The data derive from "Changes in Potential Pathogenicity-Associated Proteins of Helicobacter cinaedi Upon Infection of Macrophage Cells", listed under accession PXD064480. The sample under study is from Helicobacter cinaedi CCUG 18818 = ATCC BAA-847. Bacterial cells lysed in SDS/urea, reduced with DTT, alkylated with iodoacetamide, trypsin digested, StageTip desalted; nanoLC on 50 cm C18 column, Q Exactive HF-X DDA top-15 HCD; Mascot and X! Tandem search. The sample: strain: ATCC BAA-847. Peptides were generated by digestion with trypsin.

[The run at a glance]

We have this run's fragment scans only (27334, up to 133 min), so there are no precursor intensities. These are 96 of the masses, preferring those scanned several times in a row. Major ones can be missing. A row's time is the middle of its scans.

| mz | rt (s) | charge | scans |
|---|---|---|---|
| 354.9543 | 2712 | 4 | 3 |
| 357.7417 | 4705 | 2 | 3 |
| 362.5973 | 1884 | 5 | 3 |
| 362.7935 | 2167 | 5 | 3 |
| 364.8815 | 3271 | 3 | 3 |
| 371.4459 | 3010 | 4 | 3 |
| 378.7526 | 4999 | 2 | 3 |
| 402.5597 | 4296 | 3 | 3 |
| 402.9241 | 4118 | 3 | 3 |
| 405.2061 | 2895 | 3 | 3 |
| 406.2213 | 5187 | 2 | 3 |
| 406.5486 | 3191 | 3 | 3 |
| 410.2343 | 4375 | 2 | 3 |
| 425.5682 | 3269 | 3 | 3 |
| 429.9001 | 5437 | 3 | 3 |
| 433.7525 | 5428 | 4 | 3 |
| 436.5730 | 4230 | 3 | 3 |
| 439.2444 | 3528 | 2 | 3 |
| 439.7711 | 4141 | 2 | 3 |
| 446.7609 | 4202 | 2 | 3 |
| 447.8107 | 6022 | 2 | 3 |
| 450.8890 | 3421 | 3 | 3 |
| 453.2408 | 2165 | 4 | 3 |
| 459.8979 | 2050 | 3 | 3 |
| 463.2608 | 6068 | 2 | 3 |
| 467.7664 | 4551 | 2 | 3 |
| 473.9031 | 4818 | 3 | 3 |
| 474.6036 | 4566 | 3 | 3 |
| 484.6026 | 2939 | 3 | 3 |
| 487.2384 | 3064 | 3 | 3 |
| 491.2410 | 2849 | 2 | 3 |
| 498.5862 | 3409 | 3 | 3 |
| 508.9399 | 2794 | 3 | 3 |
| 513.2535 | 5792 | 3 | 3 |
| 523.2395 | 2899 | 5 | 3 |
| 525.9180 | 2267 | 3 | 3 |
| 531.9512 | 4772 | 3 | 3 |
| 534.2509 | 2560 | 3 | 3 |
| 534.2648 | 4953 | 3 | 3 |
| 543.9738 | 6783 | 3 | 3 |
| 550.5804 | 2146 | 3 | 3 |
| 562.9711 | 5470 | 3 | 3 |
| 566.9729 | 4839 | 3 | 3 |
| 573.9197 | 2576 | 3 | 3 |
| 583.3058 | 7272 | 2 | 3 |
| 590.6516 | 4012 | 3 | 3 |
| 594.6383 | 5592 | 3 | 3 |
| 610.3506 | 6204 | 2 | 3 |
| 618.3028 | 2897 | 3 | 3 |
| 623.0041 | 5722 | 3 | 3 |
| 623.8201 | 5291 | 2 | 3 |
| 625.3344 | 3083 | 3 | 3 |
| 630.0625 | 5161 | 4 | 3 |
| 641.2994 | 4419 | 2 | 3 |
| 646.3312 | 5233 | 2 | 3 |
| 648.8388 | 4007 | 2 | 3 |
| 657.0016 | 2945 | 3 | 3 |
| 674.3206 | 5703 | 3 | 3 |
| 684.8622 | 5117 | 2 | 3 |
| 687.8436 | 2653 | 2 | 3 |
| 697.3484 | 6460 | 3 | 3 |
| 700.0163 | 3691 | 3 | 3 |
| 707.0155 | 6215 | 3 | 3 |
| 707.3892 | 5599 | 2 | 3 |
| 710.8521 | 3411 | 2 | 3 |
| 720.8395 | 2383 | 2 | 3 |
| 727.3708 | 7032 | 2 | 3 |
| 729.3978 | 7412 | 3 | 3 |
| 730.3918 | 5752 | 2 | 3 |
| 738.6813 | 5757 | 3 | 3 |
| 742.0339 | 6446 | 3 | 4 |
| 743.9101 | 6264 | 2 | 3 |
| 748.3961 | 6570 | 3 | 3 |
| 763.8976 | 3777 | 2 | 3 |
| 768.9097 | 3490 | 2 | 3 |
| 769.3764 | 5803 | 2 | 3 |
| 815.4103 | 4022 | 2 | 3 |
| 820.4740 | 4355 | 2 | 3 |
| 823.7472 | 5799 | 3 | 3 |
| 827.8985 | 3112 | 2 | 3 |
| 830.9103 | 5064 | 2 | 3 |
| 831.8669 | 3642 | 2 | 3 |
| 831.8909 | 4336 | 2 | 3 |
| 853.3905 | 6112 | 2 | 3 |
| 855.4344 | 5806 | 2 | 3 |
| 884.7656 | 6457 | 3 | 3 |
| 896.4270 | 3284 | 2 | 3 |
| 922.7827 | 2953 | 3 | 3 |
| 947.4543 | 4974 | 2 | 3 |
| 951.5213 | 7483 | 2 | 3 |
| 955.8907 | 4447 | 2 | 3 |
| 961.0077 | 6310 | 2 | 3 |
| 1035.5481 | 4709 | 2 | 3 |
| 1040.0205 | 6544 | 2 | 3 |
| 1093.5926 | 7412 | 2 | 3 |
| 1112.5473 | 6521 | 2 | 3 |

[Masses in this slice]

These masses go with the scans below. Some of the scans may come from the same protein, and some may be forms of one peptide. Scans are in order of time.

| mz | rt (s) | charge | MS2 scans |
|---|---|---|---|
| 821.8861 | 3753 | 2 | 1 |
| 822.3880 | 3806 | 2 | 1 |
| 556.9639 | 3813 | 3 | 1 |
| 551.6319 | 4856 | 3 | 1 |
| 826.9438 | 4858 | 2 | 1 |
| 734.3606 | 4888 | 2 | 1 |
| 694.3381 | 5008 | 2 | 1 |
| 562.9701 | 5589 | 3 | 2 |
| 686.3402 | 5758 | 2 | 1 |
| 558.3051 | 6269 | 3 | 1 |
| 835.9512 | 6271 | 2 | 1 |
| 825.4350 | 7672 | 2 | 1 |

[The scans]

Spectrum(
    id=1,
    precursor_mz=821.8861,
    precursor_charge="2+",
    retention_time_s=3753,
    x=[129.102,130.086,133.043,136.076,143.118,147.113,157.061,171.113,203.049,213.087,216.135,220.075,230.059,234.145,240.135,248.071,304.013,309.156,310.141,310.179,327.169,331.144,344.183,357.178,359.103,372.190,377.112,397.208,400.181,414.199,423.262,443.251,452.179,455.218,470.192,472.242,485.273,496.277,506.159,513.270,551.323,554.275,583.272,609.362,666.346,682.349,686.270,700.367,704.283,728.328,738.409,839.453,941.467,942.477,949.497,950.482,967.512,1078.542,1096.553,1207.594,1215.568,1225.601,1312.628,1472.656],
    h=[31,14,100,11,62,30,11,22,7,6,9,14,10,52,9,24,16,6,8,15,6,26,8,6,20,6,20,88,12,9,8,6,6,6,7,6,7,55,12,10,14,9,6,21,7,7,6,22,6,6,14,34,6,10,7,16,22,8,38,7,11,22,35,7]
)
Peak annotations: y1 = 147.113; y2 = 234.145; y3 = 397.208; y4 = 496.277; y5 = 609.362; y6 = 738.409; y7 = 839.453; y8 = 967.512; y9 = 1096.553; y10 = 1225.601; y11 = 1312.628; y12 = 1472.656; b2 = 171.113; b3 = 331.144; y1-H2O = 129.102; y1-NH3 = 130.086; y2-H2O = 216.135; y8-H2O = 949.497; y8-NH3 = 950.482; y9-H2O = 1078.542; y10-H2O = 1207.594; a2 = 143.118; C(+57.02)S-CO internal = 220.075; C(+57.02)S-H2O internal = 230.059; C(+57.02)S internal = 248.071; TEI internal = 344.183; C(+57.02)SE-H2O internal = 359.103; C(+57.02)SE internal = 377.112; TEIV internal = 443.251; QTEI internal = 472.242; C(+57.02)SEE internal = 506.159; imm(C(cam)) = 133.043; imm(Y) = 136.076
Ranked matches:
1. GIC(+57.02)SEEQTEIVYSK, 99%
From: Fructose-1,6-bisphosphatase class 1 (fbp, A0ABN0BC79)

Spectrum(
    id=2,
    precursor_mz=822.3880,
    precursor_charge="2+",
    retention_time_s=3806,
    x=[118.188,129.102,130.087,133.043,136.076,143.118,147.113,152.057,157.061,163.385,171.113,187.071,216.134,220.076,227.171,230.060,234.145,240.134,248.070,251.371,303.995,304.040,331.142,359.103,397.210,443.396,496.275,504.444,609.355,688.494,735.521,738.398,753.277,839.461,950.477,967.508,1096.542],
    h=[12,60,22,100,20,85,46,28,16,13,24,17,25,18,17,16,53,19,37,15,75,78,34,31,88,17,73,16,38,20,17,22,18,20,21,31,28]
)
Peak annotations: y1 = 147.113; y2 = 234.145; y3 = 397.210; y4 = 496.275; y5 = 609.355; y6 = 738.398; y7 = 839.461; y8 = 967.508; y9 = 1096.542; b2 = 171.113; b3 = 331.142; y1-H2O = 129.102; y1-NH3 = 130.087; y2-H2O = 216.134; y8-NH3 = 950.477; a2 = 143.118; C(+57.02)S-CO internal = 220.076; C(+57.02)S-H2O internal = 230.060; C(+57.02)S internal = 248.070; imm(C(cam)) = 133.043; imm(Y) = 136.076
Ranked matches:
1. GIC(+57.02)SEEQTEIVYSK with an M+1 precursor, 99%
From: Fructose-1,6-bisphosphatase class 1 (fbp, A0ABN0BC79)

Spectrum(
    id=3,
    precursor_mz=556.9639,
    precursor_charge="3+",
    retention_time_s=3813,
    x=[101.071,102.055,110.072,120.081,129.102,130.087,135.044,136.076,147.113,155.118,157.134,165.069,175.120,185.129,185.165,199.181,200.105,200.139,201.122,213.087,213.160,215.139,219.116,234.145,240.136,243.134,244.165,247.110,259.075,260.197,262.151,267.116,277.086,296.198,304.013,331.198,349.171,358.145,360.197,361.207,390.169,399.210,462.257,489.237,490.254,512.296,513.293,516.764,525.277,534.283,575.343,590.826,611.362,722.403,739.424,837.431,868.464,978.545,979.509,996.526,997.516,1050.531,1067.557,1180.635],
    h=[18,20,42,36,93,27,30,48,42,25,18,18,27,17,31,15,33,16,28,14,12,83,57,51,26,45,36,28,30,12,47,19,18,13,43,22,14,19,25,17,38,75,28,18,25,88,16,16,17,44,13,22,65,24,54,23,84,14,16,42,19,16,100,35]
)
Peak annotations: y1 = 175.120; y2 = 262.151; y3 = 399.210; y3^2 = 200.105; y4 = 512.296; y5 = 611.362; y6 = 739.424; y7 = 868.464; y8 = 996.526; y9 = 1067.557; y9^2 = 534.283; y10 = 1180.635; y10^2 = 590.826; b2 = 243.134; b3 = 390.169; b4 = 489.237; y6-H2O^2 = 361.207; y8-NH3^2 = 490.254; y9-NH3 = 1050.531; y9-H2O^2 = 525.277; a2 = 215.139; IA-CO internal = 157.134; IA internal = 185.129; VI-CO internal = 185.165; VI internal = 213.160; M(+15.99)V-CO internal = 219.116; M(+15.99)V internal = 247.110; EM(+15.99)-H2O internal = 259.075; EM(+15.99) internal = 277.086; M(+15.99)VI internal = 360.197; imm(Q) = 101.071; imm(E) = 102.055; imm(H) = 110.072
Ranked matches:
1. LEM(+15.99)VIAQEQVLHSR, 99%
From: Fructose-1,6-bisphosphatase class 1 (fbp, A0ABN0BC79)

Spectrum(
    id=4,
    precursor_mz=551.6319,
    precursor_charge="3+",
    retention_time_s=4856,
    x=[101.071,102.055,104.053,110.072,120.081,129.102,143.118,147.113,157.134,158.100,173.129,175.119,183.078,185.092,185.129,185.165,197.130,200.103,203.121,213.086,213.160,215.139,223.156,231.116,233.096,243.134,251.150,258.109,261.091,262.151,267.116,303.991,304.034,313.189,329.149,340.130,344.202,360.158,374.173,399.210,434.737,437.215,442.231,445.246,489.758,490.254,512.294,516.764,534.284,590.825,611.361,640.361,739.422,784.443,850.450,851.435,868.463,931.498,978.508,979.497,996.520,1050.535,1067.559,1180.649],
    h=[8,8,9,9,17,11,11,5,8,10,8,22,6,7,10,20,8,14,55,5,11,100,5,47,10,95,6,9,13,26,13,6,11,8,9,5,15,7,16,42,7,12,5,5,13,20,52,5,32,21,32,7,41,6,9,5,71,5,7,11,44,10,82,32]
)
Compared with scan 3, the neutral mass is about 16.00 Da lighter. Shared peaks include scan 3's y5, y6, y7, y8, y9, y9^2, y10 and y10^2. Moved by the same mass: scan 3's b3 to 374.173.
Peak annotations: y1 = 175.119; y2 = 262.151; y3 = 399.210; y4 = 512.294; y5 = 611.361; y6 = 739.422; y7 = 868.463; y7^2 = 434.737; y8 = 996.520; y9 = 1067.559; y9^2 = 534.284; y10 = 1180.649; y10^2 = 590.825; y11^2 = 640.361; b2 = 243.134; b3 = 374.173; y7-H2O = 850.450; y7-NH3 = 851.435; y8-H2O = 978.508; y8-NH3 = 979.497; y8-H2O^2 = 489.758; y8-NH3^2 = 490.254; y9-NH3 = 1050.535; a2 = 215.139; IA-CO internal = 157.134; IA internal = 185.129; VI-CO internal = 185.165; AQ internal = 200.103; MV-CO internal = 203.121; VI internal = 213.160; LH-CO internal = 223.156; MV internal = 231.116; EM-CO internal = 233.096; LH internal = 251.150; QE internal = 258.109; EM internal = 261.091; IAQ internal = 313.189; MVI internal = 344.202; EMV internal = 360.158; IAQE internal = 442.231; imm(Q) = 101.071; imm(E) = 102.055; imm(M) = 104.053; imm(H) = 110.072
Ranked matches:
1. LEMVIAQEQVLHSR, 99%
From: Fructose-1,6-bisphosphatase class 1 (fbp, A0ABN0BC79)

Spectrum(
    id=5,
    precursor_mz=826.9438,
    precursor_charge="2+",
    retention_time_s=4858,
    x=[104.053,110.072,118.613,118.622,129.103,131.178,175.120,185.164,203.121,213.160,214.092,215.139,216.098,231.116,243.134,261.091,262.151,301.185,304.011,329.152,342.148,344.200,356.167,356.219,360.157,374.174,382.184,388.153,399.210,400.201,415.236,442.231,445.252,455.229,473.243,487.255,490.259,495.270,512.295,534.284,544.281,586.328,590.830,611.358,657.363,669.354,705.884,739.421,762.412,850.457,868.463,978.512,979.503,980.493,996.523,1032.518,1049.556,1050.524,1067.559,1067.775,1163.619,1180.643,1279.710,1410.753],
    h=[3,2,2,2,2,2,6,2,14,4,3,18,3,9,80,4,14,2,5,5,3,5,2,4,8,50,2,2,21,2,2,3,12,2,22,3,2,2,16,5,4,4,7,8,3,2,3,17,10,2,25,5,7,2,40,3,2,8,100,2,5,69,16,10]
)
The same neutral mass as scan 4, in a different charge state and at about the same time. Shared peaks include that scan's y5, y6, y7, y8, y9, y9^2, y10 and y10^2.
Peak annotations: y1 = 175.120; y2 = 262.151; y3 = 399.210; y4 = 512.295; y5 = 611.358; y6 = 739.421; y7 = 868.463; y8 = 996.523; y9 = 1067.559; y9^2 = 534.284; y10 = 1180.643; y10^2 = 590.830; y11 = 1279.710; y12 = 1410.753; y12^2 = 705.884; b2 = 243.134; b3 = 374.174; b4 = 473.243; b5 = 586.328; b6 = 657.363; y3-NH3 = 382.184; y4-NH3 = 495.270; y7-H2O = 850.457; y8-H2O = 978.512; y8-NH3 = 979.503; y9-H2O = 1049.556; y9-NH3 = 1050.524; y10-NH3 = 1163.619; b3-H2O = 356.167; b4-H2O = 455.229; a2 = 215.139; VI-CO internal = 185.164; MV-CO internal = 203.121; VI internal = 213.160; MV internal = 231.116; EM internal = 261.091; EMV-H2O internal = 342.148; MVI internal = 344.200; EMV internal = 360.157; MVIA internal = 415.236; IAQE internal = 442.231; imm(M) = 104.053; imm(H) = 110.072
Ranked matches:
1. LEMVIAQEQVLHSR, 99%
From: Fructose-1,6-bisphosphatase class 1 (fbp, A0ABN0BC79)

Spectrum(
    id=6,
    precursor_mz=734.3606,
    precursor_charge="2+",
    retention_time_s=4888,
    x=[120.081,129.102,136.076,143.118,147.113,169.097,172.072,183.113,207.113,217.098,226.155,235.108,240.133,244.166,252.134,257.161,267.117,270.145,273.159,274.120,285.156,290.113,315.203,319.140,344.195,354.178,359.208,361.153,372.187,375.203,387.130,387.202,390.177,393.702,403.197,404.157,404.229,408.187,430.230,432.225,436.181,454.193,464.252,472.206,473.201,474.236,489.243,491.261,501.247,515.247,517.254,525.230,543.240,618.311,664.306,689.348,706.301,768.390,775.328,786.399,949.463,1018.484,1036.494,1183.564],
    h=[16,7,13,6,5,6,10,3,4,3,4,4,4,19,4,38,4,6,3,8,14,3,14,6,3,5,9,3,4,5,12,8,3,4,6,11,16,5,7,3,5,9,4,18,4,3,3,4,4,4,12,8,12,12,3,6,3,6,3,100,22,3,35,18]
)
Peak annotations: y1 = 147.113; y2 = 244.166; y3 = 315.203; y4 = 430.230; y6 = 618.311; y7 = 689.348; y8 = 786.399; y8^2 = 393.702; y9 = 949.463; y10 = 1036.494; y11 = 1183.564; b3 = 172.072; b4 = 285.156; b5 = 432.225; y1-H2O = 129.102; y2-H2O = 226.155; y8-H2O = 768.390; y10-H2O = 1018.484; b6-H2O = 501.247; b7-H2O = 664.306; a4 = 257.161; a5 = 404.229; PA internal = 169.097; FS-CO internal = 207.113; FS-H2O internal = 217.098; FS internal = 235.108; PAT-H2O internal = 252.134; PAT internal = 270.145; GGLF internal = 375.203; PATSD internal = 472.206; PATSDA internal = 543.240; imm(F) = 120.081; imm(Y) = 136.076
Ranked matches:
1. GGGLFSYPATSDAPK, 99%
From: Fructose-1,6-bisphosphatase class 1 (fbp, A0ABN0BC79)

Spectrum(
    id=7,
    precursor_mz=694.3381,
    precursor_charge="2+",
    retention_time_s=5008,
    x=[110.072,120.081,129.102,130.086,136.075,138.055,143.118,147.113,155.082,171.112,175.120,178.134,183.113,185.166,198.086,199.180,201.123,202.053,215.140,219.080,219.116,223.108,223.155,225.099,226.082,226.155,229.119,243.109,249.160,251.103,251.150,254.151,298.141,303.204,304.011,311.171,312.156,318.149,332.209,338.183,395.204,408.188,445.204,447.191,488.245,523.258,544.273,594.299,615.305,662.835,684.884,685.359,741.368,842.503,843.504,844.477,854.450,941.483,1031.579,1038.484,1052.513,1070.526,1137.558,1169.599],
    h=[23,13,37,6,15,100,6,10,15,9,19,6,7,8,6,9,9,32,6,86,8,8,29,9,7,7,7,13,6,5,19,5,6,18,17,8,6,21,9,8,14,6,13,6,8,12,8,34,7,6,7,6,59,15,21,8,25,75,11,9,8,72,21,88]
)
Peak annotations: y1 = 175.120; y2 = 338.183; y3 = 395.204; y4 = 523.258; y5 = 594.299; y6 = 741.368; y7 = 854.450; y8 = 941.483; y9 = 1070.526; y10 = 1169.599; b2 = 219.080; b3 = 318.149; b4 = 447.191; y9-H2O = 1052.513; b2-CH4SO = 155.082; b3-CH4SO = 254.151; SL-H2O internal = 183.113; SL internal = 201.123; VE internal = 229.119; imm(F) = 120.081; imm(Y) = 136.075
Ranked matches:
1. AM(+15.99)VESLFAQGYR, 99%
From: Fructose-1,6-bisphosphatase class 1 (fbp, A0ABN0BC79)

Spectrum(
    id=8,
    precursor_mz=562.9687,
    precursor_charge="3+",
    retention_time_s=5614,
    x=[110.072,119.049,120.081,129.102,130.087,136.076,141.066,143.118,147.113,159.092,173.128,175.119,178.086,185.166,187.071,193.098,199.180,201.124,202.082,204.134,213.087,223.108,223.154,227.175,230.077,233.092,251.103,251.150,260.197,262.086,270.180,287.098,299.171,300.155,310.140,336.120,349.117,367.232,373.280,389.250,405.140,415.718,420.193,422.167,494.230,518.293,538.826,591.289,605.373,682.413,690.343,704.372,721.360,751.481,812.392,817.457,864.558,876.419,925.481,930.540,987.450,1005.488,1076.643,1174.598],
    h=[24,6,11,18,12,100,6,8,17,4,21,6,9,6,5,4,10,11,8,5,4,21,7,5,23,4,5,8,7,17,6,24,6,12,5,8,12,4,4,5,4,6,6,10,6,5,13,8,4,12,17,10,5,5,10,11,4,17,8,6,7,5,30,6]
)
Peak annotations: y1 = 147.113; y2 = 260.197; y3 = 373.280; y6 = 751.481; y7 = 864.558; y9 = 1076.643; y9^2 = 538.826; b2 = 251.103; y1-H2O = 129.102; y1-NH3 = 130.087; b2-H2O = 233.092; a2 = 223.108; SGG internal = 202.082; GGM(+15.99) internal = 262.086; SGGM(+15.99) internal = 349.117; PDLHQ internal = 591.289; PDLHQI internal = 704.372; imm(H) = 110.072; imm(Y) = 136.076
Ranked matches:
1. YSGGM(+15.99)VPDLHQILIK, 95%
From: Fructose-1,6-bisphosphatase class 1 (fbp, A0ABN0BC79)
Probably co-isolated: ADLIVGIQWGDEGKGK (3+, m/z 562.63): b2 = 187.071; y2 = 204.134; b3 = 300.155; y4 = 389.250; y5 = 518.293; b7 = 682.413; y7 = 690.343; y8 = 876.419

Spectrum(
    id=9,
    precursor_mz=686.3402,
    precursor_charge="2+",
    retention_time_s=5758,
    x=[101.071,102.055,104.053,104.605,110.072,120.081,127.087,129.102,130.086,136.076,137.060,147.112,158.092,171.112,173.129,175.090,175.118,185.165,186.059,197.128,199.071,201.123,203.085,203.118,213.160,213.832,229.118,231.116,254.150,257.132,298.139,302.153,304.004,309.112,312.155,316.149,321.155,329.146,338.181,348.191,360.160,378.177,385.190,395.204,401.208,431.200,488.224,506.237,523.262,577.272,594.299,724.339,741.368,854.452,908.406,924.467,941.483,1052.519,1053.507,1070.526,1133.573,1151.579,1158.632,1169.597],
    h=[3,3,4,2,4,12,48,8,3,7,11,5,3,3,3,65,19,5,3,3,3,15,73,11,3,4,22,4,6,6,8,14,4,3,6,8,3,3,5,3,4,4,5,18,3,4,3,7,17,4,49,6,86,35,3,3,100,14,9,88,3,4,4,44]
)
Relative to scan 7, this peptide measures about 16.00 Da lighter. Recurring here: that scan's y3, y4, y5, y6, y7, y8, y9 and y10. Moved by the same mass: that scan's b2 to 203.085, b3 to 302.153, b4 to 431.200.
Peak annotations: y1 = 175.118; y2 = 338.181; y3 = 395.204; y4 = 523.262; y5 = 594.299; y6 = 741.368; y7 = 854.452; y8 = 941.483; y9 = 1070.526; y10 = 1169.597; b2 = 203.085; b3 = 302.153; b4 = 431.200; y1-NH3 = 158.092; y2-NH3 = 321.155; y3-NH3 = 378.177; y4-NH3 = 506.237; y5-NH3 = 577.272; y6-NH3 = 724.339; y9-H2O = 1052.519; y9-NH3 = 1053.507; y10-H2O = 1151.579; a2 = 175.090; SL-CO internal = 173.129; SL internal = 201.123; VE internal = 229.118; MV internal = 231.116; VES-H2O internal = 298.139; VES internal = 316.149; SLF internal = 348.191; MVE internal = 360.160; imm(Q) = 101.071; imm(E) = 102.055; imm(M) = 104.053; imm(F) = 120.081; imm(Y) = 136.076
Ranked matches:
1. AMVESLFAQGYR, 99%
From: Fructose-1,6-bisphosphatase class 1 (fbp, A0ABN0BC79)

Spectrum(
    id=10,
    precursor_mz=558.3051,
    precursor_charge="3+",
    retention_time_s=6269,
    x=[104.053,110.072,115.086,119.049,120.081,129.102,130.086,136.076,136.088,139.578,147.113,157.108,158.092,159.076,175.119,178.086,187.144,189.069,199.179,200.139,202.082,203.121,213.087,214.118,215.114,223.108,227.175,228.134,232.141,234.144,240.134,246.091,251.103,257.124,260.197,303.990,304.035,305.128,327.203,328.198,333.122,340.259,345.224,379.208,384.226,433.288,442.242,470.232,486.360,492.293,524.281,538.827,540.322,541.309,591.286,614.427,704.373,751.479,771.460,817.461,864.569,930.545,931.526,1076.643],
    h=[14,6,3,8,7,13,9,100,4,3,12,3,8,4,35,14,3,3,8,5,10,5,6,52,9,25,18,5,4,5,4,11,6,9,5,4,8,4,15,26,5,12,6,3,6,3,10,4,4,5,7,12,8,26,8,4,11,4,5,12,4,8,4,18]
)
Peak annotations: y1 = 147.113; y2 = 260.197; y3^2 = 187.144; y4 = 486.360; y5 = 614.427; y6 = 751.479; y7 = 864.569; y9 = 1076.643; y9^2 = 538.827; b2 = 251.103; y1-H2O = 129.102; y1-NH3 = 130.086; a2 = 223.108; SGG internal = 202.082; GGM internal = 246.091; SGGM internal = 333.122; ILI internal = 340.259; LHQ internal = 379.208; LHQI internal = 492.293; PDLHQ internal = 591.286; PDLHQI internal = 704.373; imm(M) = 104.053; imm(H) = 110.072; imm(Y) = 136.076
Ranked matches:
1. YSGGMVPDLHQILIK with an M+2 precursor, 99%
From: Fructose-1,6-bisphosphatase class 1 (fbp, A0ABN0BC79)

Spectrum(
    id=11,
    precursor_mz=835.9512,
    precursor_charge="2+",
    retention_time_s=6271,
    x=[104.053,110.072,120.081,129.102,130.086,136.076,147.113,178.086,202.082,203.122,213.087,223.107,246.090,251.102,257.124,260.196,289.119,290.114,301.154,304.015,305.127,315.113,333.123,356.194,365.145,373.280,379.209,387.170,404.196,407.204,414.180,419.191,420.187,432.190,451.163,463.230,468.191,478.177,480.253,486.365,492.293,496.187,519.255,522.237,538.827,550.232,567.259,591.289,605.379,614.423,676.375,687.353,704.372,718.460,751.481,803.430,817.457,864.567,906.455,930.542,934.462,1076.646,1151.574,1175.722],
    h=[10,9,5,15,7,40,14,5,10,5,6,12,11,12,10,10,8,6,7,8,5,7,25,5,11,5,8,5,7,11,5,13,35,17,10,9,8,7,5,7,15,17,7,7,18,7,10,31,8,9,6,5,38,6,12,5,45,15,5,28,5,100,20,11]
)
Compared with scan 8, the neutral mass is about 16.00 Da lighter. Recurring here: that scan's b2, y1, y2, y3, y6, y7, y9 and y9^2.
Peak annotations: y1 = 147.113; y2 = 260.196; y3 = 373.280; y4 = 486.365; y5 = 614.423; y6 = 751.481; y7 = 864.567; y9 = 1076.646; y9^2 = 538.827; y10 = 1175.722; b2 = 251.102; b4 = 365.145; b5 = 496.187; y1-H2O = 129.102; y1-NH3 = 130.086; b3-H2O = 290.114; b5-H2O = 478.177; a2 = 223.107; a5 = 468.191; SGG internal = 202.082; GGM internal = 246.090; SGGM internal = 333.123; LHQ internal = 379.209; PDLH internal = 463.230; LHQI internal = 492.293; PDLHQ internal = 591.289; PDLHQI internal = 704.372; imm(M) = 104.053; imm(H) = 110.072; imm(Y) = 136.076
Ranked matches:
1. YSGGMVPDLHQILIK, 99%
From: Fructose-1,6-bisphosphatase class 1 (fbp, A0ABN0BC79)

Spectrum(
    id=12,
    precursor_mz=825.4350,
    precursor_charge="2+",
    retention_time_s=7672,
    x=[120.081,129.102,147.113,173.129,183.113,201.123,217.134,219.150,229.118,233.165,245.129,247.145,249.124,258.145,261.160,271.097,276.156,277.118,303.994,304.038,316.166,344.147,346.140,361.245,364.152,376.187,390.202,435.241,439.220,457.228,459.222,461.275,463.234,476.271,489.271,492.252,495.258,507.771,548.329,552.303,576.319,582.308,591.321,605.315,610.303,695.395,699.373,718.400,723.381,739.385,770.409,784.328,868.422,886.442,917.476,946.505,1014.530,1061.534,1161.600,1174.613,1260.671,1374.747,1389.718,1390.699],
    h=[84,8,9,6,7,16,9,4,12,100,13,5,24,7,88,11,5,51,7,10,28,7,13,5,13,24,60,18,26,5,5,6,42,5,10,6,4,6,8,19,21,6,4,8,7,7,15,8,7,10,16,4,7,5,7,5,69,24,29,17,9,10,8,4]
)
Peak annotations: y1 = 147.113; y2 = 276.156; y3 = 439.220; y4 = 552.303; y5 = 699.373; y6 = 770.409; y7 = 917.476; y8 = 1014.530; y8^2 = 507.771; y9 = 1161.600; y10 = 1260.671; y11 = 1389.718; b2 = 261.160; b3 = 390.202; b4 = 489.271; y1-H2O = 129.102; y2-H2O = 258.145; a2 = 233.165; a4 = 461.275; EV-CO internal = 201.123; FP-CO internal = 217.134; VF-CO internal = 219.150; EV internal = 229.118; FP internal = 245.129; VF internal = 247.145; PFA internal = 316.166; FEV internal = 376.187; FPFA internal = 463.234; AFIY internal = 495.258; PFAFI internal = 576.319; PFAFIY internal = 739.385; imm(F) = 120.081
Ranked matches:
1. LFEVFPFAFIYEK, 99%
From: Fructose-1,6-bisphosphatase class 1 (fbp, A0ABN0BC79)
Probably co-isolated: FESLIDDLIEDTIK (2+, m/z 825.93): b2 = 277.118; y3 = 361.245; b3 = 364.152; y4 = 476.271; y5 = 605.315; y6 = 718.400; y8 = 946.505; y9 = 1061.534; y12 = 1374.747

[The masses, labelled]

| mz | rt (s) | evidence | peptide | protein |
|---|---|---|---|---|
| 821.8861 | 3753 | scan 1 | GIC(+57.02)SEEQTEIVYSK | fbp |
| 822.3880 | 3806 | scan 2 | GIC(+57.02)SEEQTEIVYSK with an M+1 precursor | fbp |
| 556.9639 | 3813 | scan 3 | LEM(+15.99)VIAQEQVLHSR | fbp |
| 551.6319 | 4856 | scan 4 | LEMVIAQEQVLHSR | fbp |
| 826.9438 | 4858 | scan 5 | LEMVIAQEQVLHSR | fbp |
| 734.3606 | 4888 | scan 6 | GGGLFSYPATSDAPK | fbp |
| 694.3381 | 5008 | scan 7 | AM(+15.99)VESLFAQGYR | fbp |
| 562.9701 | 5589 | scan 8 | YSGGM(+15.99)VPDLHQILIK | fbp |
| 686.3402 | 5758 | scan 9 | AMVESLFAQGYR | fbp |
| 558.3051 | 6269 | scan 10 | YSGGMVPDLHQILIK with an M+2 precursor | fbp |
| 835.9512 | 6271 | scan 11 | YSGGMVPDLHQILIK | fbp |
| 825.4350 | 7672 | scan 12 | LFEVFPFAFIYEK | fbp |

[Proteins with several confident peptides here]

- Scans 1, 2, 3, 4, 5, 6, 7, 8, 9, 10, 11 and 12: 6 peptides of Fructose-1,6-bisphosphatase class 1 (fbp, A0ABN0BC79). These scans cover residues 61-74, 127-140, 176-187, 190-219 and 225-237 of its 279 residues.